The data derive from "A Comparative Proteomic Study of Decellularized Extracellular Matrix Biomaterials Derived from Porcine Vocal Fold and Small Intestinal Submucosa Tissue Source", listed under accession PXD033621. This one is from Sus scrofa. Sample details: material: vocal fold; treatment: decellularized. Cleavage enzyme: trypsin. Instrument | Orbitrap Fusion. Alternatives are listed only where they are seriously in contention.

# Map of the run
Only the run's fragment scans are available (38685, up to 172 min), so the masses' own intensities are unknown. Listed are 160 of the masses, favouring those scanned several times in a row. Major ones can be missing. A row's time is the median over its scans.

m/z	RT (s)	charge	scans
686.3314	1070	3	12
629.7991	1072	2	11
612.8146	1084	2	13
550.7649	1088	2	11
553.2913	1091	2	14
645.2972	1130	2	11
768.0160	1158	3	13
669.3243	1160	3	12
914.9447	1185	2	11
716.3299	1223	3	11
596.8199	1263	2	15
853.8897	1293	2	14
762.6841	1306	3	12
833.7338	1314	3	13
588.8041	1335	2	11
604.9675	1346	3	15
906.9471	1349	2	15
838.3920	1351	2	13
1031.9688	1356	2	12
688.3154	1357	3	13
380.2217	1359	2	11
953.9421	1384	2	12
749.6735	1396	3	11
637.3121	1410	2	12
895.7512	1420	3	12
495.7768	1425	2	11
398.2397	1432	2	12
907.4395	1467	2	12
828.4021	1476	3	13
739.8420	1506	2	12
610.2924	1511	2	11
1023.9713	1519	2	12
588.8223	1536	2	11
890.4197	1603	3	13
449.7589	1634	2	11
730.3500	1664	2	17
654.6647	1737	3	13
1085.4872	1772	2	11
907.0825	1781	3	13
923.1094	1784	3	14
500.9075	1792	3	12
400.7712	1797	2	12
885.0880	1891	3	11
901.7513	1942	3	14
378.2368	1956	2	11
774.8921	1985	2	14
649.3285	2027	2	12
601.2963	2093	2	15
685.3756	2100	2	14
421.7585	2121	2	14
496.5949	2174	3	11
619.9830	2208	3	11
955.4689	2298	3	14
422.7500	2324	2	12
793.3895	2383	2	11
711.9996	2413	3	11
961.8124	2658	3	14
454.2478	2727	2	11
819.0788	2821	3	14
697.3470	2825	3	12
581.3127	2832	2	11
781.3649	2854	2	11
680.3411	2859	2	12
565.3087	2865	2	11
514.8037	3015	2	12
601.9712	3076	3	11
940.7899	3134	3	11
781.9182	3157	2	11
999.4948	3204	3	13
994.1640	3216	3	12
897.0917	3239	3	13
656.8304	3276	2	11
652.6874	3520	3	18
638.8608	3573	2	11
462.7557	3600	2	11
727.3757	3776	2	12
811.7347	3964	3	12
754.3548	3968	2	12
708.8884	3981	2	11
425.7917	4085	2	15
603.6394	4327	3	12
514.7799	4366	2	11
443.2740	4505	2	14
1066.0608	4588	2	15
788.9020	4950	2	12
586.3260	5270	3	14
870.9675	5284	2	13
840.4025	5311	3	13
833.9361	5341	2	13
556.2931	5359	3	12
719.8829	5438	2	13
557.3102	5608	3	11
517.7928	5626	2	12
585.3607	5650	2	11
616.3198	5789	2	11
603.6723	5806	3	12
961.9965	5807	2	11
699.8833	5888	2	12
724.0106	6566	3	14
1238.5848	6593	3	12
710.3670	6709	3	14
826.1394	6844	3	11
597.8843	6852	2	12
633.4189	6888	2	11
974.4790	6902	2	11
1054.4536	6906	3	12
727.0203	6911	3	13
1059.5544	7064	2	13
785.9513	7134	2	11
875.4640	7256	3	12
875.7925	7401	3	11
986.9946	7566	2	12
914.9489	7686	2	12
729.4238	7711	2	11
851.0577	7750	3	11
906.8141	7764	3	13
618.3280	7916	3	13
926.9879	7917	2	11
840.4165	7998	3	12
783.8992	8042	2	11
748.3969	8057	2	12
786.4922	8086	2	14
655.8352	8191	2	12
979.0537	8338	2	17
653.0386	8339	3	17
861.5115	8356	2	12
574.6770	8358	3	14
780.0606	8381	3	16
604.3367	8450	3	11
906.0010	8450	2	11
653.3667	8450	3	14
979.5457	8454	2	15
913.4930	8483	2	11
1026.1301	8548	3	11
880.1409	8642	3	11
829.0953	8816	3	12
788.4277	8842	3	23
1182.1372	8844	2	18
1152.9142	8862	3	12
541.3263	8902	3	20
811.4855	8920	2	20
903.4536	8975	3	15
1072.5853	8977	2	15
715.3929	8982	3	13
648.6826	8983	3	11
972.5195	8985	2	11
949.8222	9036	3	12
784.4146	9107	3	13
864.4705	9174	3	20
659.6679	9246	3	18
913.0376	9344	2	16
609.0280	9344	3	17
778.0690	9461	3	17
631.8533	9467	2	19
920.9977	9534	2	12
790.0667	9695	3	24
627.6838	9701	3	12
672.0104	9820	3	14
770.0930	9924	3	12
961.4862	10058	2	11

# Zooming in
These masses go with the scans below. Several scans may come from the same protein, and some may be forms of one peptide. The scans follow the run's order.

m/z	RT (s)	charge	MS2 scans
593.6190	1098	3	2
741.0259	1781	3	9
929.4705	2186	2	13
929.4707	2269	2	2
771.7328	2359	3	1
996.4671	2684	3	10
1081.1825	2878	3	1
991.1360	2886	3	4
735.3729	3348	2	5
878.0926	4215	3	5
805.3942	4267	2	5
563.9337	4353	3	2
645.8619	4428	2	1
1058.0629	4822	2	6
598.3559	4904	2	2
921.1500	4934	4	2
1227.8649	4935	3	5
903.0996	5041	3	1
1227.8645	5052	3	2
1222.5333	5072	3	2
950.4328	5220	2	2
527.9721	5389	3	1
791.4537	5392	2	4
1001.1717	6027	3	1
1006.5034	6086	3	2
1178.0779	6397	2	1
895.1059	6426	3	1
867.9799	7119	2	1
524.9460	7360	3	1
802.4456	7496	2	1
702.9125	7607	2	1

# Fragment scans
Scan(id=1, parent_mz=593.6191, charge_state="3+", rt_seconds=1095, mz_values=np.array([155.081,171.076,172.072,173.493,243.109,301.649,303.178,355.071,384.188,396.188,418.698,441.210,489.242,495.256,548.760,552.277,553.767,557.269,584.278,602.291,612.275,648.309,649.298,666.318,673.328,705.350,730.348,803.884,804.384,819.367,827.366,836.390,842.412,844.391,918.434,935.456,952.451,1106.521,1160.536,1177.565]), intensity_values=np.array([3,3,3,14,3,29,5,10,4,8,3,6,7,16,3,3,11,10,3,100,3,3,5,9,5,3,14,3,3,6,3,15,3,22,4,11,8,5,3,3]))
Assignments:
- 303.178: y3 +AGR
- 489.242: y5 +GE
- 602.291: y6 +P(+15.99)
- 301.649: y6^2
- 673.328: y7 +A
- 730.348: y8 +G
- 844.391: y9 +N
- 557.269: y12^2 +P(+15.99)GV
- 155.081: b2 +GP
- 396.188: b5 +P(+15.99)GA
- 495.256: b6 +V
- 552.277: b7 +G
- 666.318: b8 +N
- 836.390: b10 +P(+15.99)G
- 935.456: b11 +V
- 1106.521: b13 +NG
- 1177.565: b14 +A
- 584.278: y6-H2O
- 827.366: y9-NH3
- 548.760: y12-NH3^2
- 803.884: y18-H2O^2
- 648.309: b8-H2O
- 649.298: b8-NH3
- 819.367: b10-NH3
- 918.434: b11-NH3
- 1160.536: b14-NH3
- 171.076: P(+15.99)G internal
- 172.072: GN internal
- 243.109: NGA internal
- 384.188: VGNP(+15.99) internal
- 441.210: P(+15.99)GVNG internal
- 804.384: y18-H2O^2 iso1
Best hit: GPP(+15.99)GAVGNP(+15.99)GVNGAP(+15.99)GEAGR
Confidence in the match: favoured

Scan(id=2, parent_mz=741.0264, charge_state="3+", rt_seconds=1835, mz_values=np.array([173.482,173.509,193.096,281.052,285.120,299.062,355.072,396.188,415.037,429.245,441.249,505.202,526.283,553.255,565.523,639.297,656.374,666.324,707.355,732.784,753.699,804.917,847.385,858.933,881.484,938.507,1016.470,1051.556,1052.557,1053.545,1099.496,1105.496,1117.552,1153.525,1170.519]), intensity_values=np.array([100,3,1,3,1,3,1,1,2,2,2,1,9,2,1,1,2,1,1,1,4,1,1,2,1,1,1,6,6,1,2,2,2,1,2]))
Assignments:
- 429.245: y5
- 656.374: y8 +GAV
- 881.484: y10 +PQ
- 441.249: y10^2
- 938.507: y11 +G
- 1051.556: y12 +P(+15.99)
- 526.283: y12^2
- 858.933: y21^2
- 505.202: b5
- 1099.496: b13
- 1170.519: b14 +A
- 193.096: a2
- 1052.557: y12 iso1
Best hit: GYP(+15.99)GNP(+15.99)GPAGAAGAP(+15.99)GPQGAVGPAGK
Confidence in the match: outside chance

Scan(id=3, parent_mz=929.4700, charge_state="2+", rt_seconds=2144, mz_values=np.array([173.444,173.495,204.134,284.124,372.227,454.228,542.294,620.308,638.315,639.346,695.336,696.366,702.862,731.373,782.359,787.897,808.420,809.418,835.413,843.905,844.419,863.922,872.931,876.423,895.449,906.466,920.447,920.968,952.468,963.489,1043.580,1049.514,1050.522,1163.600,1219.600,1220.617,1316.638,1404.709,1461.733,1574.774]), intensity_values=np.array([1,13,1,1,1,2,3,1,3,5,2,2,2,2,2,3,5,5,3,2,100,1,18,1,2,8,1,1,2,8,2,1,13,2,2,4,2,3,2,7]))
Assignments:
- 204.134: y2 +GK
- 372.227: y4 +PA
- 542.294: y6 +P(+15.99)G
- 639.346: y7 +P
- 696.366: y8 +G
- 809.418: y9 +P(+15.99)
- 906.466: y10 +P
- 963.489: y11 +G
- 1050.522: y12 +S
- 1163.600: y13 +I
- 1220.617: y14 +G
- 1404.709: y16 +PS
- 702.862: y16^2
- 1461.733: y17 +G
- 731.373: y17^2
- 1574.774: y18 +P(+15.99)
- 787.897: y18^2
- 844.419: y19^2 +P(+15.99)
- 872.931: y20^2 +G
- 454.228: b5
- 638.315: b7 +PS
- 695.336: b8 +G
- 808.420: b9 +I
- 895.449: b10 +S
- 952.468: b11 +G
- 1049.514: b12 +P
- 1219.600: b14 +P(+15.99)G
- 1316.638: b15 +P
- 835.413: y19-H2O^2
- 863.922: y20-H2O^2
- 620.308: b7-H2O
- 920.968: prec-NH3^2
- 284.124: GP(+15.99)P(+15.99) internal
Best hit: IGP(+15.99)P(+15.99)GPSGISGPP(+15.99)GPP(+15.99)GPAGK
Confidence in the match: favoured

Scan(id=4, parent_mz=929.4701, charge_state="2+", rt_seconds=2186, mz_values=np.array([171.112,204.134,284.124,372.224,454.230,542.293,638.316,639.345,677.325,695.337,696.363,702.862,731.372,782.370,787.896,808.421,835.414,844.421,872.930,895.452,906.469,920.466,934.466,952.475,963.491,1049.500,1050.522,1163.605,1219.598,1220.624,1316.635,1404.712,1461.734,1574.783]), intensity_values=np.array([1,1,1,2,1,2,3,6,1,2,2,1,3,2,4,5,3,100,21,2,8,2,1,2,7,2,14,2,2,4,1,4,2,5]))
Assignments:
- 204.134: y2 +GK
- 372.224: y4 +PA
- 542.293: y6 +P(+15.99)G
- 639.345: y7 +P
- 696.363: y8 +G
- 906.469: y10 +PP(+15.99)
- 963.491: y11 +G
- 1050.522: y12 +S
- 1163.605: y13 +I
- 1220.624: y14 +G
- 1404.712: y16 +PS
- 702.862: y16^2
- 1461.734: y17 +G
- 731.372: y17^2
- 1574.783: y18 +P(+15.99)
- 787.896: y18^2
- 844.421: y19^2 +P(+15.99)
- 872.930: y20^2 +G
- 171.112: b2 +IG
- 454.230: b5 +P(+15.99)P(+15.99)G
- 638.316: b7 +PS
- 695.337: b8 +G
- 808.421: b9 +I
- 895.452: b10 +S
- 952.475: b11 +G
- 1219.598: b14 +PP(+15.99)G
- 835.414: y19-H2O^2
- 677.325: b8-H2O
- 934.466: b11-H2O
- 920.466: prec-H2O^2
- 284.124: GP(+15.99)P(+15.99) internal
Best hit: IGP(+15.99)P(+15.99)GPSGISGPP(+15.99)GPP(+15.99)GPAGK
Confidence in the match: favoured

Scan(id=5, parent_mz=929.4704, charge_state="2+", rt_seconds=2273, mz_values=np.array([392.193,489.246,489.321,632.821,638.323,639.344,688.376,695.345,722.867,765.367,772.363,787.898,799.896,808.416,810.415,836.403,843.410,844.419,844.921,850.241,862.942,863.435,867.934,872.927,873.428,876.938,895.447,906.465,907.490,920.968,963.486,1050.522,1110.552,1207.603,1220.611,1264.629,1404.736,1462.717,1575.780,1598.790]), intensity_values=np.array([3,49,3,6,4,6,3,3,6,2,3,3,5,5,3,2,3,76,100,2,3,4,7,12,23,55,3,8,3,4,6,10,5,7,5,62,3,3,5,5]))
Assignments:
- 639.344: y7
- 906.465: y10 +PP(+15.99)G
- 963.486: y11 +G
- 1050.522: y12 +S
- 1220.611: y14 +GI
- 1404.736: y16 +PS
- 787.898: y18^2 +P(+15.99)G
- 844.419: y19^2 +P(+15.99)
- 872.927: y20^2 +G
- 638.323: b7
- 695.345: b8 +G
- 808.416: b9 +I
- 895.447: b10 +S
- 722.867: y17-NH3^2
- 920.968: prec-NH3^2
- 844.921: y19^2 iso1
- 873.428: y20^2 iso1
Best hit: IGP(+15.99)P(+15.99)GPSGISGPP(+15.99)GPP(+15.99)GPAGK
Confidence in the match: uncertain
Not ruled out: IGPP(+15.99)GP(+15.99)SGISGPP(+15.99)GPP(+15.99)GPAGK [outside chance]
The peaks do not settle the modification site.

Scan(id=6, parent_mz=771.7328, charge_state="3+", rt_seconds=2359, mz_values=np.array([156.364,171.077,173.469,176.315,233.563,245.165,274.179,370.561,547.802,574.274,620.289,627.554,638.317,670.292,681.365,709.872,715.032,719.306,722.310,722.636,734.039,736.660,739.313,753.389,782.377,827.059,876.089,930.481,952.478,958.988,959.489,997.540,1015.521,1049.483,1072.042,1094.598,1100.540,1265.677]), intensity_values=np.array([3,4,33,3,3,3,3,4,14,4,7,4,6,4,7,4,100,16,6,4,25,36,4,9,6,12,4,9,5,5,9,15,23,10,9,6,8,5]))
Assignments:
- 997.540: y10
- 1094.598: y11 +P
- 547.802: y11^2
- 681.365: y14^2 +PP(+15.99)G
- 709.872: y15^2 +G
- 753.389: y16^2 +S
- 930.481: y20^2
- 958.988: y21^2 +G
- 1015.521: y22^2 +P(+15.99)
- 1072.042: y23^2 +P(+15.99)
- 715.032: y23^3
- 1100.540: y24^2 +G
- 734.039: y24^3
- 638.317: b7
- 952.478: b11
- 959.489: y21^2 iso1
Best hit: IGP(+15.99)P(+15.99)GPSGISGPP(+15.99)GPP(+15.99)GPAGKEGLR
Confidence in the match: outside chance

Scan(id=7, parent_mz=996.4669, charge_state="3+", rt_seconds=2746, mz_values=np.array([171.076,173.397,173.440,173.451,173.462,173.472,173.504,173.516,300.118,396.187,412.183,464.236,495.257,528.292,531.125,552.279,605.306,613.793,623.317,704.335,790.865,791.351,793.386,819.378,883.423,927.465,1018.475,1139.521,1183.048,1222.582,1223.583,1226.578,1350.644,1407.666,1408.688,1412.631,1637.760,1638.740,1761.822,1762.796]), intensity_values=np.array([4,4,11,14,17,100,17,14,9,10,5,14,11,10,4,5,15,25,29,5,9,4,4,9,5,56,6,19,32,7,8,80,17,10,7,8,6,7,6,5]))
Assignments:
- 528.292: y6
- 927.465: y10
- 464.236: y10^2
- 1226.578: y13 +P(+15.99)GE
- 613.793: y13^2
- 1412.631: y15 +GE
- 790.865: y17^2 +PA
- 1637.760: y18 +G
- 819.378: y18^2
- 1183.048: y25^2
- 396.187: b5
- 495.257: b6 +V
- 552.279: b7 +G
- 623.317: b8 +A
- 793.386: b10 +P(+15.99)G
- 1222.582: b14
- 1350.644: b15 +Q
- 1407.666: b16 +G
- 1761.822: b20
- 605.306: b8-H2O
- 171.076: P(+15.99)G internal
- 300.118: GEP(+15.99) internal
- 1223.583: b14 iso1
Best hit: GPP(+15.99)GAVGAP(+15.99)GPQGFQGPAGEP(+15.99)GEP(+15.99)GQTGPAGAR
Confidence in the match: outside chance

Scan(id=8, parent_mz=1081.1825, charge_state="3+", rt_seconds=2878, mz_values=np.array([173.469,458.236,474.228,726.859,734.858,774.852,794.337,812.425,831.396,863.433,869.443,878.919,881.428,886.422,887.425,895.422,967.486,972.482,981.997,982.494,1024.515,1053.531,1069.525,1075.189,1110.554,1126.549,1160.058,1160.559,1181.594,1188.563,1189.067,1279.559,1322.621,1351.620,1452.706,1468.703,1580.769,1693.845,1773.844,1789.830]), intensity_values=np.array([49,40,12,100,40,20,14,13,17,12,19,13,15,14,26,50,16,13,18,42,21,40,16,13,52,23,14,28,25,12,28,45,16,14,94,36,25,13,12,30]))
Assignments:
- 458.236: y4
- 812.425: y8
- 869.443: y9 +G
- 1053.531: y11 +PS
- 1110.554: y12 +G
- 1181.594: y13 +A
- 1452.706: y16 +P(+15.99)GT
- 726.859: y16^2
- 1580.769: y18 +GA
- 1693.845: y19 +L
- 981.997: y22^2 +P(+15.99)GV
- 794.337: b9
- 1279.559: b14
- 774.852: b17^2 +P(+15.99)GV
- 831.396: b18^2 +L
- 1789.830: b20 +GA
- 895.422: b20^2
- 1322.621: y15-NH3
- 886.422: b20-H2O^2
- 1075.189: prec-H2O^3
- 982.494: y22^2 iso1
Best hit: GPSGP(+15.99)P(+15.99)GPDGNKGEP(+15.99)GVLGAP(+15.99)GTAGPSGPSGLPGER
Confidence in the match: outside chance
Not ruled out: GPSGPP(+15.99)GP(+15.99)DGNKGEP(+15.99)GVLGAP(+15.99)GTAGPSGPSGLPGER [outside chance]; GP(+15.99)SGPP(+15.99)GPDGNKGEP(+15.99)GVLGAP(+15.99)GTAGPSGPSGLPGER [outside chance]
The peaks do not settle the modification site.

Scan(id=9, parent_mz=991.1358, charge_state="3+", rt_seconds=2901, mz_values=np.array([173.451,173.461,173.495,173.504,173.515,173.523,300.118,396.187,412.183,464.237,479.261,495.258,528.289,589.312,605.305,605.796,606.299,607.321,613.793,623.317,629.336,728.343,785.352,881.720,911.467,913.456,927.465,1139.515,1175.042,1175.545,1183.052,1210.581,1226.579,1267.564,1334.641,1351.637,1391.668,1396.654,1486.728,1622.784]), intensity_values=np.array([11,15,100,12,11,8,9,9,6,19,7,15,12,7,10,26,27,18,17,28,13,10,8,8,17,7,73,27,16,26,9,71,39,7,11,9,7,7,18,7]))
Assignments:
- 528.289: y6
- 629.336: y7 +T
- 927.465: y10 +P(+15.99)GQ
- 464.237: y10^2
- 1226.579: y13 +P(+15.99)GE
- 613.793: y13^2
- 1175.042: y25^2
- 1210.581: y26^2 +A
- 396.187: b5
- 495.258: b6 +V
- 623.317: b8 +GA
- 1334.641: b15
- 1391.668: b16 +G
- 605.305: b8-H2O
- 300.118: GEP(+15.99) internal
- 1175.545: y25^2 iso1
Best hit: GPP(+15.99)GAVGAPGPQGFQGPAGEP(+15.99)GEP(+15.99)GQTGPAGAR
Confidence in the match: outside chance
Not ruled out: GPP(+15.99)GAVGAPGPQGFQGP(+15.99)AGEPGEP(+15.99)GQTGPAGAR [outside chance]
The peaks do not settle the modification site.

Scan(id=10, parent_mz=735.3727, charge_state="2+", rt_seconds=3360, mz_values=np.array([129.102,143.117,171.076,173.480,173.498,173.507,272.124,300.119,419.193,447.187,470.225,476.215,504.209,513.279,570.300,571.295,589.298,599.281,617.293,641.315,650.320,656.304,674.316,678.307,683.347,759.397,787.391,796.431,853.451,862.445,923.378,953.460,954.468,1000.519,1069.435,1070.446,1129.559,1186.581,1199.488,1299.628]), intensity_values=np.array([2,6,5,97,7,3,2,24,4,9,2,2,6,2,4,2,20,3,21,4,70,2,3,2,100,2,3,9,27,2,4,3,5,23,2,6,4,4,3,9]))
Assignments:
- 513.279: y5
- 570.300: y6 +G
- 683.347: y7 +P(+15.99)
- 796.431: y8 +L
- 853.451: y9 +G
- 1000.519: y10 +F
- 1129.559: y11 +E
- 1186.581: y12 +G
- 1299.628: y13 +P(+15.99)
- 650.320: y13^2
- 470.225: b5
- 617.293: b6 +F
- 674.316: b7 +G
- 787.391: b8 +L
- 641.315: y13-H2O^2
- 599.281: b6-H2O
- 656.304: b7-H2O
- 143.117: a2
- 589.298: a6
- 171.076: P(+15.99)G internal
- 300.119: P(+15.99)GE internal
- 447.187: P(+15.99)GEF internal
- 504.209: P(+15.99)GEFG internal
Best hit: GIP(+15.99)GEFGLP(+15.99)GP(+15.99)AGPR
Confidence in the match: outside chance
Not ruled out: GIP(+15.99)GEFGLP(+15.99)GPAGP(+15.99)R [outside chance]
The peaks do not settle the modification site.

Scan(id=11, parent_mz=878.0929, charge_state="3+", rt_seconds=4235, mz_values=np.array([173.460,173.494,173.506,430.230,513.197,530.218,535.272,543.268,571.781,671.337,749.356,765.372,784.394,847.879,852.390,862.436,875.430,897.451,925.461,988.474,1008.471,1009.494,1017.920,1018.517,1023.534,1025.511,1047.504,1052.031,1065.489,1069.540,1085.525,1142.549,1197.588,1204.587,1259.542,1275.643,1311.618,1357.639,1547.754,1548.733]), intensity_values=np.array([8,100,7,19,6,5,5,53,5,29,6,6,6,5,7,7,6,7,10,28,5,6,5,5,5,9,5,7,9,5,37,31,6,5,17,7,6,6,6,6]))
Assignments:
- 430.230: y4
- 671.337: y7 +P(+15.99)GA
- 875.430: y9 +GF
- 988.474: y10 +P(+15.99)
- 1085.525: y11 +P
- 543.268: y11^2
- 1142.549: y12 +G
- 571.781: y12^2
- 1357.639: y15 +GSA
- 784.394: y17^2 +PI
- 925.461: y21^2
- 1023.534: y23^2 +PV
- 1052.031: y24^2 +G
- 530.218: b6
- 1008.471: b12
- 1065.489: b13 +G
- 1275.643: b15 +PI
- 1547.754: b19
- 513.197: b6-NH3
Best hit: GNDGSVGPVGPAGPIGSAGPP(+15.99)GFP(+15.99)GAP(+15.99)GP(+15.99)K
Confidence in the match: uncertain

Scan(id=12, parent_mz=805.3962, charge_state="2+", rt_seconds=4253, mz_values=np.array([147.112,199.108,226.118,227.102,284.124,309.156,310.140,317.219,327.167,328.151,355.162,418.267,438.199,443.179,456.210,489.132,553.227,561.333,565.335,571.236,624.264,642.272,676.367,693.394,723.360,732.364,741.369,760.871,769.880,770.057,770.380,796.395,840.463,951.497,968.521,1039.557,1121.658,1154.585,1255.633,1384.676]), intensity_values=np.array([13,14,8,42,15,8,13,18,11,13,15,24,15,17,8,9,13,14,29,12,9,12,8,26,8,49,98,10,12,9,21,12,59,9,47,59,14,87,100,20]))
Assignments:
- 147.112: y1 +K
- 317.219: y3 +GI
- 418.267: y4 +T
- 565.335: y5 +F
- 693.394: y6 +Q
- 840.463: y7 +F
- 968.521: y8 +Q
- 1039.557: y9 +A
- 1154.585: y10 +D
- 1255.633: y11 +T
- 1384.676: y12 +E
- 741.369: y13^2 +P
- 769.880: y14^2 +G
- 226.118: b3 +AGP
- 355.162: b4 +E
- 456.210: b5 +T
- 571.236: b6 +D
- 642.272: b7 +A
- 676.367: y6-NH3
- 951.497: y8-NH3
- 732.364: y13-H2O^2
- 760.871: y14-H2O^2
- 438.199: b5-H2O
- 553.227: b6-H2O
- 624.264: b7-H2O
- 327.167: a4
- 796.395: prec-H2O^2
- 199.108: PE-CO internal
- 227.102: PE internal
- 284.124: GPE internal
- 310.140: PET-H2O internal
- 328.151: PET internal
- 443.179: PETD internal
- 770.380: y14^2 iso1
Best hit: AGPETDAQFQFTGIK
Confidence in the match: secure

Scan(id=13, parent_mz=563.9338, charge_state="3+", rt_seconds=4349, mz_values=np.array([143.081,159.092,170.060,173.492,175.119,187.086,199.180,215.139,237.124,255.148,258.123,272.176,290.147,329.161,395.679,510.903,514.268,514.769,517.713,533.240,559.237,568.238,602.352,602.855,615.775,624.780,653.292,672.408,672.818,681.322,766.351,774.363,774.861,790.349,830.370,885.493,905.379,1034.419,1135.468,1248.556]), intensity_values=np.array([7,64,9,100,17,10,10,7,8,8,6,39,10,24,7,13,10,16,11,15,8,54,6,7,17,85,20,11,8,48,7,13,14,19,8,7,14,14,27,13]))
Assignments:
- 175.119: y1 +R
- 290.147: y2 +D
- 653.292: y5 +SFE
- 790.349: y6 +H
- 395.679: y6^2
- 905.379: y7 +D
- 1034.419: y8 +E
- 517.713: y8^2
- 1135.468: y9 +T
- 568.238: y9^2
- 1248.556: y10 +L
- 624.780: y10^2
- 681.322: y11^2 +I
- 774.363: y12^2 +W
- 143.081: b2 +AA
- 329.161: b3 +W
- 559.237: y9-H2O^2
- 615.775: y10-H2O^2
- 215.139: LT internal
- 258.123: AW internal
- 159.092: immonium W
- 774.861: y12^2 iso1
Best hit: AAWILTEDHSFEDR
Confidence in the match: secure

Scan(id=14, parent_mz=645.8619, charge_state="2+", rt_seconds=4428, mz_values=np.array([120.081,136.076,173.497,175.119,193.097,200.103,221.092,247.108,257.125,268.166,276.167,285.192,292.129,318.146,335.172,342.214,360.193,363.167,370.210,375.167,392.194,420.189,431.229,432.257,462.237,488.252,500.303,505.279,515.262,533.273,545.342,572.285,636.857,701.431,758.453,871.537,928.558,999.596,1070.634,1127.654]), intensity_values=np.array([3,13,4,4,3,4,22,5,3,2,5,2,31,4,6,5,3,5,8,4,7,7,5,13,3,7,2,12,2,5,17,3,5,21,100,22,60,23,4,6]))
Assignments:
- 175.119: y1 +R
- 276.167: y2 +T
- 432.257: y4 +GV
- 545.342: y5 +L
- 701.431: y7 +GV
- 758.453: y8 +G
- 871.537: y9 +L
- 928.558: y10 +G
- 999.596: y11 +A
- 500.303: y11^2
- 1070.634: y12 +A
- 1127.654: y13 +G
- 221.092: b2 +YG
- 292.129: b3 +A
- 363.167: b4 +A
- 420.189: b5 +G
- 533.273: b6 +L
- 342.214: y7-H2O^2
- 515.262: b6-H2O
- 572.285: b7-H2O
- 193.097: a2
- 335.172: a4
- 392.194: a5
- 505.279: a6
- 636.857: prec-H2O^2
- 200.103: GAA internal
- 257.125: GAAG internal
- 136.076: immonium Y
Best hit: YGAAGLGGVLGVTR
Confidence in the match: secure

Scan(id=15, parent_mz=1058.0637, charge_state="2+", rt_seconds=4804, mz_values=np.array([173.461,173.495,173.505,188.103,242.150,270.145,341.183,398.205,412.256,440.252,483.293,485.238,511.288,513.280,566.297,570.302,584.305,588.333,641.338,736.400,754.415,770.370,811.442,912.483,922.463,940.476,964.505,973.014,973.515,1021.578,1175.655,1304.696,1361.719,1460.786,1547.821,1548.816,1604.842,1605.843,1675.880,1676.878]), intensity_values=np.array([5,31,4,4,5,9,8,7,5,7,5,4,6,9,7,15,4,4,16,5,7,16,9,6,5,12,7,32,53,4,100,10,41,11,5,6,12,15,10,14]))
Assignments:
- 513.280: y5
- 570.302: y6 +G
- 641.338: y7 +A
- 1021.578: y11
- 1175.655: y13 +PG
- 588.333: y13^2
- 1460.786: y16 +VGE
- 1547.821: y17 +S
- 1604.842: y18 +G
- 1675.880: y19 +A
- 973.014: y22^2 +P(+15.99)GV
- 341.183: b4
- 440.252: b5 +V
- 511.288: b6 +A
- 754.415: b9 +GSV
- 940.476: b11 +GE
- 1304.696: b15
- 1361.719: b16 +G
- 964.505: y22-NH3^2
- 736.400: b9-H2O
- 922.463: b11-H2O
- 412.256: a5
- 483.293: a6
- 912.483: a11
- 242.150: GIA internal
- 270.145: P(+15.99)GV internal
- 398.205: P(+15.99)GVAG internal
- 485.238: P(+15.99)GVAGS internal
- 973.515: y22^2 iso1
- 1548.816: y17 iso1
- 1605.843: y18 iso1
- 1676.878: y19 iso1
Best hit: GLP(+15.99)GVAGSVGEPGPLGIAGPP(+15.99)GAR
Confidence in the match: favoured

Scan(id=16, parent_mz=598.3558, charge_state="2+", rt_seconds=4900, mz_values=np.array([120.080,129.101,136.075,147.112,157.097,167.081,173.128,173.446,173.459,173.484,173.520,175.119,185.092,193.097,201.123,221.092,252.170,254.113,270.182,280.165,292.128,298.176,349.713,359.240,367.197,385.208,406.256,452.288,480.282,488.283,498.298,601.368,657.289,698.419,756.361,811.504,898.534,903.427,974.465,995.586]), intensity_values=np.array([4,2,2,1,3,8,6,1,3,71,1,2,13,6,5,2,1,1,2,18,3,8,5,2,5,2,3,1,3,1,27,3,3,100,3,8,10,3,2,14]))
Assignments:
- 175.119: y1 +R
- 359.240: y3 +AL
- 488.283: y4 +E
- 601.368: y5 +L
- 698.419: y6 +P
- 349.713: y6^2
- 811.504: y7 +I
- 406.256: y7^2
- 898.534: y8 +S
- 995.586: y9 +P
- 201.123: b2 +LS
- 298.176: b3 +P
- 385.208: b4 +S
- 280.165: b3-H2O
- 367.197: b4-H2O
- 480.282: b5-H2O
- 173.128: a2
- 270.182: a3
- 157.097: SP-CO internal
- 167.081: SP-H2O internal
- 185.092: SP internal
Best hit: LSPSIPLEALR
Confidence in the match: secure

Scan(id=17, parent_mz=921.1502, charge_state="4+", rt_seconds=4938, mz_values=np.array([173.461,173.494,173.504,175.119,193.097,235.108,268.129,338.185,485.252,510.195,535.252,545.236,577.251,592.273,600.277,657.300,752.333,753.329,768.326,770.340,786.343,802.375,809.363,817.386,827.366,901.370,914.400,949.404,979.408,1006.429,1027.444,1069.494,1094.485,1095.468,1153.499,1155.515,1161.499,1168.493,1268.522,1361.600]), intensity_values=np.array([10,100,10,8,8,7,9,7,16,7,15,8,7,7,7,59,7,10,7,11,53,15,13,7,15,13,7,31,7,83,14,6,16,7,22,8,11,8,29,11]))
Assignments:
- 175.119: y1 +R
- 338.185: y2 +Y
- 485.252: y3 +F
- 600.277: y4 +D
- 657.300: y5 +G
- 786.343: y6 +E
- 949.404: y7 +Y
- 1006.429: y8 +G
- 1153.499: y9 +F
- 577.251: y9^2
- 1268.522: y10 +D
- 1027.444: y19^2
- 545.236: b6
- 770.340: b9 +GPA
- 827.366: b10 +G
- 1094.485: b13 +PP(+15.99)G
- 1361.600: b16 +PP(+15.99)G
- 768.326: y6-H2O
- 752.333: b9-H2O
- 809.363: b10-H2O
- 268.129: GPP(+15.99) internal
- 535.252: PP(+15.99)GPP(+15.99)G internal
Best hit: GSQGSQGPAGPP(+15.99)GPP(+15.99)GPP(+15.99)GPP(+15.99)GPSGGGYDFGYEGDFYR
Confidence in the match: outside chance

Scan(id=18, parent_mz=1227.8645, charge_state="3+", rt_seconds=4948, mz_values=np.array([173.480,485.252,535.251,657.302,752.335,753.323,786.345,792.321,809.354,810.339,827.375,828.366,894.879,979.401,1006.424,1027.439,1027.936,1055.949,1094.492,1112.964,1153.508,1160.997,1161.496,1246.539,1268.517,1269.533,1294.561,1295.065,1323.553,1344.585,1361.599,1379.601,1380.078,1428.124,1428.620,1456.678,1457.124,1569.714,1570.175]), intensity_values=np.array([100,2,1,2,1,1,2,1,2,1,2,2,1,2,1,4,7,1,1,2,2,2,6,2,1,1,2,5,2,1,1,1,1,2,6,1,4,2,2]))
Assignments:
- 485.252: y3 +FYR
- 657.302: y5 +GD
- 786.345: y6 +E
- 1006.424: y8 +GY
- 1153.508: y9 +F
- 1268.517: y10 +D
- 1027.439: y19^2
- 1055.949: y20^2 +G
- 1160.997: y22^2 +PP(+15.99)
- 1294.561: y25^2 +P(+15.99)PG
- 1379.601: y27^2 +P(+15.99)G
- 1428.124: y28^2 +P
- 827.375: b10
- 1094.492: b13 +PP(+15.99)G
- 752.335: b9-H2O
- 753.323: b9-NH3
- 809.354: b10-H2O
- 810.339: b10-NH3
- 1344.585: b16-NH3
- 1027.936: y19^2 iso1
- 1161.496: y22^2 iso1
- 1295.065: y25^2 iso1
Best hit: GSQGSQGPAGPP(+15.99)GP(+15.99)PGPP(+15.99)GP(+15.99)PGPSGGGYDFGYEGDFYR
Confidence in the match: outside chance
Not ruled out: GSQGSQGPAGPP(+15.99)GP(+15.99)PGP(+15.99)PGPP(+15.99)GPSGGGYDFGYEGDFYR [outside chance]; GSQGSQGPAGPP(+15.99)GPP(+15.99)GP(+15.99)PGP(+15.99)PGPSGGGYDFGYEGDFYR [outside chance]
The peaks do not settle the modification site.

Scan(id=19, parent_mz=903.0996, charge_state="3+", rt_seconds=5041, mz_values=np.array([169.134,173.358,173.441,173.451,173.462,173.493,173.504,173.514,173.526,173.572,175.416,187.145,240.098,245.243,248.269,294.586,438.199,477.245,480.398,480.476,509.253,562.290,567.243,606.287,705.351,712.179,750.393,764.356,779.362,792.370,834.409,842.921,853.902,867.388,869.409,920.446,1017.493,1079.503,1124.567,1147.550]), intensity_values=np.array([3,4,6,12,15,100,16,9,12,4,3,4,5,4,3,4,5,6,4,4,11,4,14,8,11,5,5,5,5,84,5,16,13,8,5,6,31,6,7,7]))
Assignments:
- 477.245: y4
- 606.287: y5 +E
- 705.351: y6 +V
- 920.446: y8 +SQ
- 1017.493: y9 +P
- 509.253: y9^2
- 792.370: y14^2
- 1124.567: b10
- 187.145: a2
- 438.199: PPDQ internal
- 567.243: PPDQE internal
Best hit: TLLGYGYNIEPPDQEPSQVESQSR
Confidence in the match: probable

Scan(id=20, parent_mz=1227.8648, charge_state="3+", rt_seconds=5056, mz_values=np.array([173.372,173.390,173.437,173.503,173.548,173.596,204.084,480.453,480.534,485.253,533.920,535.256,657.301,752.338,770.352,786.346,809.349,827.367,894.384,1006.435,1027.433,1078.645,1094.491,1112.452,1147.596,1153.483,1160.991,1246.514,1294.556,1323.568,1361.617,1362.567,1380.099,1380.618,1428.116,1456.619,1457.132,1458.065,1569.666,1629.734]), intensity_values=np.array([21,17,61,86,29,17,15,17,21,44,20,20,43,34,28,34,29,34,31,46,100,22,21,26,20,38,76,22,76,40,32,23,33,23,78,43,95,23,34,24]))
Assignments:
- 485.253: y3 +FYR
- 657.301: y5 +GD
- 786.346: y6 +E
- 1006.435: y8 +GY
- 1153.483: y9 +F
- 1027.433: y19^2
- 1160.991: y22^2 +PP(+15.99)G
- 1294.556: y25^2 +PP(+15.99)G
- 1428.116: y28^2 +P(+15.99)PG
- 1456.619: y29^2 +G
- 770.352: b9
- 827.367: b10 +G
- 1094.491: b13 +P(+15.99)PG
- 1361.617: b16 +PP(+15.99)G
- 752.338: b9-H2O
- 809.349: b10-H2O
- 535.256: P(+15.99)PGPP(+15.99)G internal
- 1457.132: y29^2 iso1
Best hit: GSQGSQGPAGP(+15.99)PGPP(+15.99)GPP(+15.99)GP(+15.99)PGPSGGGYDFGYEGDFYR
Confidence in the match: outside chance
Not ruled out: GSQGSQGPAGPP(+15.99)GP(+15.99)PGPP(+15.99)GP(+15.99)PGPSGGGYDFGYEGDFYR [outside chance]; GSQGSQGPAGP(+15.99)PGP(+15.99)PGPP(+15.99)GPP(+15.99)GPSGGGYDFGYEGDFYR [outside chance]
The peaks do not settle the modification site.

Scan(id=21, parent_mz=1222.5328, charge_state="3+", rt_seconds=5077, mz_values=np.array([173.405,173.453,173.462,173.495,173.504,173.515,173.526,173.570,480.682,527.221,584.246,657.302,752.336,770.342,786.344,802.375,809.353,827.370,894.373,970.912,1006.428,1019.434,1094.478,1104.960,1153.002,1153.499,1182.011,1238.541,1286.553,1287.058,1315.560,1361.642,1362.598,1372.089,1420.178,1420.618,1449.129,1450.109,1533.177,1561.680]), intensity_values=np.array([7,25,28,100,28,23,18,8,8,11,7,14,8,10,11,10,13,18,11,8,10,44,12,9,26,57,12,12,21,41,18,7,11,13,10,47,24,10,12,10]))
Assignments:
- 657.302: y5
- 786.344: y6 +E
- 1006.428: y8 +GY
- 1153.499: y9 +F
- 970.912: y18^2
- 1019.434: y19^2 +P
- 1153.002: y22^2 +PP(+15.99)G
- 1286.553: y25^2 +PP(+15.99)G
- 770.342: b9
- 827.370: b10 +G
- 1094.478: b13 +PP(+15.99)G
- 1362.598: y27-H2O^2
- 527.221: b6-H2O
- 584.246: b7-H2O
- 752.336: b9-H2O
- 809.353: b10-H2O
- 1287.058: y25^2 iso1
Best hit: GSQGSQGPAGPP(+15.99)GPP(+15.99)GPP(+15.99)GPPGPSGGGYDFGYEGDFYR
Confidence in the match: outside chance

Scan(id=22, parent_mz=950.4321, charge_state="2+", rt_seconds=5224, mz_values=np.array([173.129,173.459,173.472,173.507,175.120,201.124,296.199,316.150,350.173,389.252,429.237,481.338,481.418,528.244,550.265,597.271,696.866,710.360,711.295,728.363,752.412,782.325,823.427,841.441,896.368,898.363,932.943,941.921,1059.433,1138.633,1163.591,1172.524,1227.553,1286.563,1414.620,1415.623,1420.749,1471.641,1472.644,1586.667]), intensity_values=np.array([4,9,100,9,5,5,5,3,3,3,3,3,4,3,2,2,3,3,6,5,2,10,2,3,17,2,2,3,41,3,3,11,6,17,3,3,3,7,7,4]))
Assignments:
- 175.120: y1 +R
- 389.252: y3 +TL
- 550.265: y4 +C(+58.01)
- 711.295: y5 +C(+58.01)
- 782.325: y6 +A
- 896.368: y7 +N
- 1059.433: y8 +Y
- 1172.524: y9 +I
- 1286.563: y10 +N
- 1414.620: y11 +Q
- 1471.641: y12 +G
- 1586.667: y13 +D
- 201.124: b2 +LS
- 429.237: b4 +LD
- 728.363: b7 +GQN
- 841.441: b8 +I
- 296.199: b3-H2O
- 710.360: b7-H2O
- 823.427: b8-H2O
- 173.129: a2
- 941.921: prec-NH3^2
- 316.150: SLD internal
- 1415.623: y11 iso1
- 1472.644: y12 iso1
Best hit: LSLDGQNIYNAC(+58.01)C(+58.01)TLR
Confidence in the match: secure

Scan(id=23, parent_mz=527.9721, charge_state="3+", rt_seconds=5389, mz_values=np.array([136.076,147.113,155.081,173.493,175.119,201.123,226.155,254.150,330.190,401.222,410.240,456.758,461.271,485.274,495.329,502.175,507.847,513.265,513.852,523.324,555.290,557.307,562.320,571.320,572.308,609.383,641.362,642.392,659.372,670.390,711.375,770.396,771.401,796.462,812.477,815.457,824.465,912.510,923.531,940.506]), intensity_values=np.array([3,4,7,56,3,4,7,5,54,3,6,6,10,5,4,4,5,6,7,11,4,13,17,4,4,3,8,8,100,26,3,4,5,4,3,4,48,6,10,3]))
Assignments:
- 147.113: y1 +K
- 461.271: y5
- 562.320: y6 +T
- 659.372: y7 +P
- 330.190: y7^2
- 815.457: y9 +GV
- 912.510: y10 +P
- 456.758: y10^2
- 401.222: b4
- 557.307: b6 +GV
- 670.390: b7 +L
- 824.465: b9 +PG
- 923.531: b10 +V
- 641.362: y7-H2O
- 642.392: a7
- 155.081: PG internal
- 254.150: PGV internal
- 410.240: PGVGV internal
- 513.265: PTGTGV internal
- 523.324: PGVGVL internal
Best hit: FPGVGVLPGVPTGTGVK
Confidence in the match: secure

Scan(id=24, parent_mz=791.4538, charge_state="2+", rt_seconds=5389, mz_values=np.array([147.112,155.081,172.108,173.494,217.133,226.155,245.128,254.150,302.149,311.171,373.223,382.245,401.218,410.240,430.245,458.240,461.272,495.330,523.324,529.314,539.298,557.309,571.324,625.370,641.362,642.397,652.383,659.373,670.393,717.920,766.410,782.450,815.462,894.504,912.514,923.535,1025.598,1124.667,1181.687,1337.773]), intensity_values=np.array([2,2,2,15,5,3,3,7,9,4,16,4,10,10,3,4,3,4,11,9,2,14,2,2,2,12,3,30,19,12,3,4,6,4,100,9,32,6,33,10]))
The same neutral mass as scan 23, in a different charge state and at about the same time. Recurring here: scan 23's b6, b7, b10, y1, y5, y7, y9 and y10.
Assignments:
- 147.112: y1 +K
- 461.272: y5
- 659.373: y7 +PT
- 815.462: y9 +GV
- 912.514: y10 +P
- 1025.598: y11 +L
- 1124.667: y12 +V
- 1181.687: y13 +G
- 1337.773: y15 +GV
- 717.920: y16^2 +P
- 245.128: b2 +FP
- 302.149: b3 +G
- 401.218: b4 +V
- 458.240: b5 +G
- 557.309: b6 +V
- 670.393: b7 +L
- 923.535: b10 +PGV
- 641.362: y7-H2O
- 894.504: y10-H2O
- 539.298: b6-H2O
- 652.383: b7-H2O
- 217.133: a2
- 373.223: a4
- 430.245: a5
- 529.314: a6
- 642.397: a7
- 782.450: prec-H2O^2
- 155.081: PG internal
- 254.150: PGV internal
- 311.171: PGVG internal
- 410.240: PGVGV internal
- 523.324: PGVGVL internal
Best hit: FPGVGVLPGVPTGTGVK
Confidence in the match: secure

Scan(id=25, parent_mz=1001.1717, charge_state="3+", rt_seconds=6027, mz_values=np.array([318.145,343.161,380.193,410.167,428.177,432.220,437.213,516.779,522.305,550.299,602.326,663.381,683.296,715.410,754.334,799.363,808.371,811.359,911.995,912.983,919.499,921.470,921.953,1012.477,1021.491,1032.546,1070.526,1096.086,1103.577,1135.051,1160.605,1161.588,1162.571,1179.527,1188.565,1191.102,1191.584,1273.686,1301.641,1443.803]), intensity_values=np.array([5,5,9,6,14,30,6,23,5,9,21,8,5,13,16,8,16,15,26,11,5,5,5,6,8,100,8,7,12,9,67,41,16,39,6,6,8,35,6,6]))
Assignments:
- 432.220: y4
- 602.326: y6 +GL
- 715.410: y7 +L
- 919.499: y9 +GF
- 1032.546: y10 +P(+15.99)
- 516.779: y10^2
- 1103.577: y11 +A
- 1160.605: y12 +G
- 1273.686: y13 +L
- 1443.803: y15 +GI
- 911.995: y19^2
- 1096.086: y23^2
- 428.177: b5
- 683.296: b8 +PGT
- 754.334: b9 +A
- 811.359: b10 +G
- 1179.527: b14
- 410.167: b5-H2O
- 318.145: P(+15.99)GF internal
- 380.193: PGPQ internal
- 437.213: PGPQG internal
- 550.299: PGPQGI internal
Best hit: GPSGEPGTAGPP(+15.99)GTPGPQGILGAP(+15.99)GFLGLP(+15.99)GSR
Confidence in the match: outside chance

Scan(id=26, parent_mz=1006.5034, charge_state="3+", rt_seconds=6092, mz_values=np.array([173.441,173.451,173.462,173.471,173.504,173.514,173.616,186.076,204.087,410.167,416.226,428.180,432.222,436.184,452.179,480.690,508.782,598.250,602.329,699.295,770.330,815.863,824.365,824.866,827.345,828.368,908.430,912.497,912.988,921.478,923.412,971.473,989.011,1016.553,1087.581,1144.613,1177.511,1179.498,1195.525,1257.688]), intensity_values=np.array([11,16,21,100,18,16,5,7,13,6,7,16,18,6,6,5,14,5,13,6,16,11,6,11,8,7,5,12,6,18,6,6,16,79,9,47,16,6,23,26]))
Assignments:
- 432.222: y4
- 602.329: y6 +GL
- 1016.553: y10
- 508.782: y10^2
- 1087.581: y11 +A
- 1144.613: y12 +G
- 1257.688: y13 +L
- 428.180: b5
- 598.250: b7 +P(+15.99)G
- 699.295: b8 +T
- 770.330: b9 +A
- 827.345: b10 +G
- 1195.525: b14
- 410.167: b5-H2O
- 1177.511: b14-H2O
Best hit: GPSGEP(+15.99)GTAGPP(+15.99)GTP(+15.99)GPQGILGAPGFLGLP(+15.99)GSR
Confidence in the match: outside chance

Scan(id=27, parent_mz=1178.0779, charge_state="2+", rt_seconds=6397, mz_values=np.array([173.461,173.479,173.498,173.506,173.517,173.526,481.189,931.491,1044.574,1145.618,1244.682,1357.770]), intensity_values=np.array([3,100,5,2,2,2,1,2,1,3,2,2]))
Assignments:
- 931.491: y8
- 1044.574: y9 +L
- 1145.618: y10 +T
- 1244.682: y11 +V
- 1357.770: y12 +L
Best hit: TTFGGSC(+58.01)SAQLVTLELQGESLR
Confidence in the match: uncertain

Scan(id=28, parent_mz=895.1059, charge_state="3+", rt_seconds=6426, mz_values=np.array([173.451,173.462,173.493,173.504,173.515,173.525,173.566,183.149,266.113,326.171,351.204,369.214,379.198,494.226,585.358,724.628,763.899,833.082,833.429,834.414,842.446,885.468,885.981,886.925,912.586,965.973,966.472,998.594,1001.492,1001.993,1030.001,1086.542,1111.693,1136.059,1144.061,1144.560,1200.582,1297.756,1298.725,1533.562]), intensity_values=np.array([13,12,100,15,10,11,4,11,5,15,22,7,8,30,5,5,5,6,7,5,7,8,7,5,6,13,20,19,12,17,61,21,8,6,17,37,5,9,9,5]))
Assignments:
- 585.358: y5
- 998.594: y9
- 1111.693: y10 +I
- 1297.756: y11 +W
- 885.468: y15^2
- 965.973: y16^2 +C(+58.01)
- 1001.492: y17^2 +A
- 1030.001: y18^2 +G
- 1086.542: y19^2 +L
- 1144.061: y20^2 +D
- 1200.582: y21^2 +I
- 833.082: y22^3 +P
- 266.113: b3-H2O
- 379.198: b4-H2O
- 494.226: b5-H2O
- 326.171: PID internal
- 966.472: y16^2 iso1
- 1001.993: y17^2 iso1
- 1144.560: y20^2 iso1
Best hit: EGPIDLGAC(+58.01)NQDDWISAVRPVIEK
Confidence in the match: probable

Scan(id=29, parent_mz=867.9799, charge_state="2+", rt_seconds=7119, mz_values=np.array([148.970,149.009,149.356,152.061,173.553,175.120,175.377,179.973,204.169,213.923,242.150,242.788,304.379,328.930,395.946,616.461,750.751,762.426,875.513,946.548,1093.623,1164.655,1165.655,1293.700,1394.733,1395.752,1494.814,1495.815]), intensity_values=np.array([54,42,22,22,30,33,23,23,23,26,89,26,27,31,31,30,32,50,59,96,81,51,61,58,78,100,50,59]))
Assignments:
- 175.120: y1 +R
- 762.426: y6
- 875.513: y7 +L
- 946.548: y8 +A
- 1093.623: y9 +F
- 1164.655: y10 +A
- 1293.700: y11 +E
- 1394.733: y12 +T
- 242.150: b2 +LQ
- 1165.655: y10 iso1
Best hit: LQVTEAFALNVFQVR
Confidence in the match: secure

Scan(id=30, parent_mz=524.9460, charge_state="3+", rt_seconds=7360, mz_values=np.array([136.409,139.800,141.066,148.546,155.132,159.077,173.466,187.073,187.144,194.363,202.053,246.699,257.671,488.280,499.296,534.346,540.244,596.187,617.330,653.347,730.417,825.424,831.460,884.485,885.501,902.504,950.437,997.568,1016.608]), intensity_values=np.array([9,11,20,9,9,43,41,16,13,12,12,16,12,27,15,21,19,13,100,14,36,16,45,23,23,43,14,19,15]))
Assignments:
- 488.280: y4
- 617.330: y5 +E
- 730.417: y6 +I
- 831.460: y7 +T
- 902.504: y8 +A
- 187.073: b2 +GE
- 884.485: y8-H2O
- 997.568: y9-H2O
- 499.296: y9-H2O^2
- 540.244: b7-H2O
- 825.424: b10-H2O
- 159.077: a2
Best hit: GEGGSGLLATIEEAIR
Confidence in the match: probable

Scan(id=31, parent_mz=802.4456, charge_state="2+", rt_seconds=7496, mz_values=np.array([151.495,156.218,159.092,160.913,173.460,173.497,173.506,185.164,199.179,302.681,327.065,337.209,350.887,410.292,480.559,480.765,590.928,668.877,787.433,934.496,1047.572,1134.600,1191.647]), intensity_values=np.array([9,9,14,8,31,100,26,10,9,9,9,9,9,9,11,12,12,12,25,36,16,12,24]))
Assignments:
- 787.433: y9
- 934.496: y10 +F
- 1047.572: y11 +L
- 1134.600: y12 +S
- 1191.647: y13 +G
- 199.179: a2
- 159.092: immonium W
Best hit: LLWGSLFGGGLVEGAK
Confidence in the match: probable

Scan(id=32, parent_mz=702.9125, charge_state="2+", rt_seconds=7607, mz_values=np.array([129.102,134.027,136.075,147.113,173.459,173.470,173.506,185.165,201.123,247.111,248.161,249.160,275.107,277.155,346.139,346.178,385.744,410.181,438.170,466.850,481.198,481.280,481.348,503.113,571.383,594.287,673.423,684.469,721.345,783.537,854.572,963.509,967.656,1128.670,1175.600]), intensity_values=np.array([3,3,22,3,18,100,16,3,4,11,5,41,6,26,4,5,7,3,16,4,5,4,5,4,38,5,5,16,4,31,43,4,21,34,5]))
Assignments:
- 147.113: y1 +K
- 248.161: y2 +T
- 571.383: y5 +PLI
- 684.469: y6 +L
- 783.537: y7 +V
- 854.572: y8 +A
- 967.656: y9 +L
- 1128.670: y10 +C(+58.01)
- 277.155: b2 +YL
- 438.170: b3 +C(+58.01)
- 129.102: y1-H2O
- 249.160: a2
- 247.111: LC(+58.01)-CO internal
- 275.107: LC(+58.01) internal
- 136.075: immonium Y
Best hit: YLC(+58.01)LAVLPLITK
Confidence in the match: secure

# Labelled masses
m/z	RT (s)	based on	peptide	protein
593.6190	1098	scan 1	GPP(+15.99)GAVGNP(+15.99)GVNGAP(+15.99)GEAGR (uncertain)	COL1A2, if the peptide is right
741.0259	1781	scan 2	GYP(+15.99)GNP(+15.99)GPAGAAGAP(+15.99)GPQGAVGPAGK (only a guess)	COL1A2, if the peptide is right
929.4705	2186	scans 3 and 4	IGP(+15.99)P(+15.99)GPSGISGPP(+15.99)GPP(+15.99)GPAGK (uncertain)	COL1A2, if the peptide is right
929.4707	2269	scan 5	IGP(+15.99)P(+15.99)GPSGISGPP(+15.99)GPP(+15.99)GPAGK (uncertain)	COL1A2, if the peptide is right
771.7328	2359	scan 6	IGP(+15.99)P(+15.99)GPSGISGPP(+15.99)GPP(+15.99)GPAGKEGLR (only a guess)	COL1A2, if the peptide is right
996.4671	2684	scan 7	GPP(+15.99)GAVGAP(+15.99)GPQGFQGPAGEP(+15.99)GEP(+15.99)GQTGPAGAR (only a guess)	COL1A2, if the peptide is right
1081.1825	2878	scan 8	GPSGP(+15.99)P(+15.99)GPDGNKGEP(+15.99)GVLGAP(+15.99)GTAGPSGPSGLPGER (only a guess)	COL1A2, if the peptide is right
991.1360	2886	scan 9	GPP(+15.99)GAVGAPGPQGFQGPAGEP(+15.99)GEP(+15.99)GQTGPAGAR (only a guess)	COL1A2, if the peptide is right
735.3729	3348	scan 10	GIP(+15.99)GEFGLP(+15.99)GP(+15.99)AGPR (only a guess)	COL1A2, if the peptide is right
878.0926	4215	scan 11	GNDGSVGPVGPAGPIGSAGPP(+15.99)GFP(+15.99)GAP(+15.99)GP(+15.99)K (only a guess)	COL1A2, if the peptide is right
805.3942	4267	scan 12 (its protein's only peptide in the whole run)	AGPETDAQFQFTGIK	ATP5MK (rests on one peptide)
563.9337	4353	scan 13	AAWILTEDHSFEDR	RYR1
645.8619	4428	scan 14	YGAAGLGGVLGVTR	Elastin (A0A480N1Y7)
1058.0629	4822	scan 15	GLP(+15.99)GVAGSVGEPGPLGIAGPP(+15.99)GAR (uncertain)	COL1A2, if the peptide is right
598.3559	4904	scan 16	LSPSIPLEALR	RYR1
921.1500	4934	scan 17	GSQGSQGPAGPP(+15.99)GPP(+15.99)GPP(+15.99)GPP(+15.99)GPSGGGYDFGYEGDFYR (only a guess)	COL1A2, if the peptide is right
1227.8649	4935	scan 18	GSQGSQGPAGPP(+15.99)GP(+15.99)PGPP(+15.99)GP(+15.99)PGPSGGGYDFGYEGDFYR (only a guess)	COL1A2, if the peptide is right
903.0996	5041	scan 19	TLLGYGYNIEPPDQEPSQVESQSR	RYR1
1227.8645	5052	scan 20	GSQGSQGPAGP(+15.99)PGPP(+15.99)GPP(+15.99)GP(+15.99)PGPSGGGYDFGYEGDFYR (only a guess)	COL1A2, if the peptide is right
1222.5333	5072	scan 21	GSQGSQGPAGPP(+15.99)GPP(+15.99)GPP(+15.99)GPPGPSGGGYDFGYEGDFYR (only a guess)	COL1A2, if the peptide is right
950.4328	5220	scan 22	LSLDGQNIYNAC(+58.01)C(+58.01)TLR	PTBP1
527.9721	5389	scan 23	FPGVGVLPGVPTGTGVK	Elastin (A0A480N1Y7)
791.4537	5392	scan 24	FPGVGVLPGVPTGTGVK	Elastin (A0A480N1Y7)
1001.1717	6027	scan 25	GPSGEPGTAGPP(+15.99)GTPGPQGILGAP(+15.99)GFLGLP(+15.99)GSR (only a guess)	COL1A2, if the peptide is right
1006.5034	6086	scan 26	GPSGEP(+15.99)GTAGPP(+15.99)GTP(+15.99)GPQGILGAPGFLGLP(+15.99)GSR (only a guess)	COL1A2, if the peptide is right
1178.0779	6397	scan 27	TTFGGSC(+58.01)SAQLVTLELQGESLR (uncertain)	LAMP1, if the peptide is right
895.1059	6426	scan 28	EGPIDLGAC(+58.01)NQDDWISAVRPVIEK	UCHL5
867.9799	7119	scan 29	LQVTEAFALNVFQVR	LAMP1
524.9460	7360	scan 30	GEGGSGLLATIEEAIR	RYR1
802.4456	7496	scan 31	LLWGSLFGGGLVEGAK	RYR1
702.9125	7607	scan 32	YLC(+58.01)LAVLPLITK	RYR1

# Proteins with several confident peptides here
- Scans 13, 16, 19, 30, 31 and 32: 6 peptides of Ryanodine receptor 1 (RYR1, P16960). These scans cover residues 1045-1068, 1799-1809, 2371-2386, 2554-2565, 3655-3668 and 4353-4368 of its 5035 residues.
- Scans 14, 23 and 24: 2 peptides of Elastin (A0A480N1Y7). These scans cover residues 167-183 and 690-703 of its 770 residues.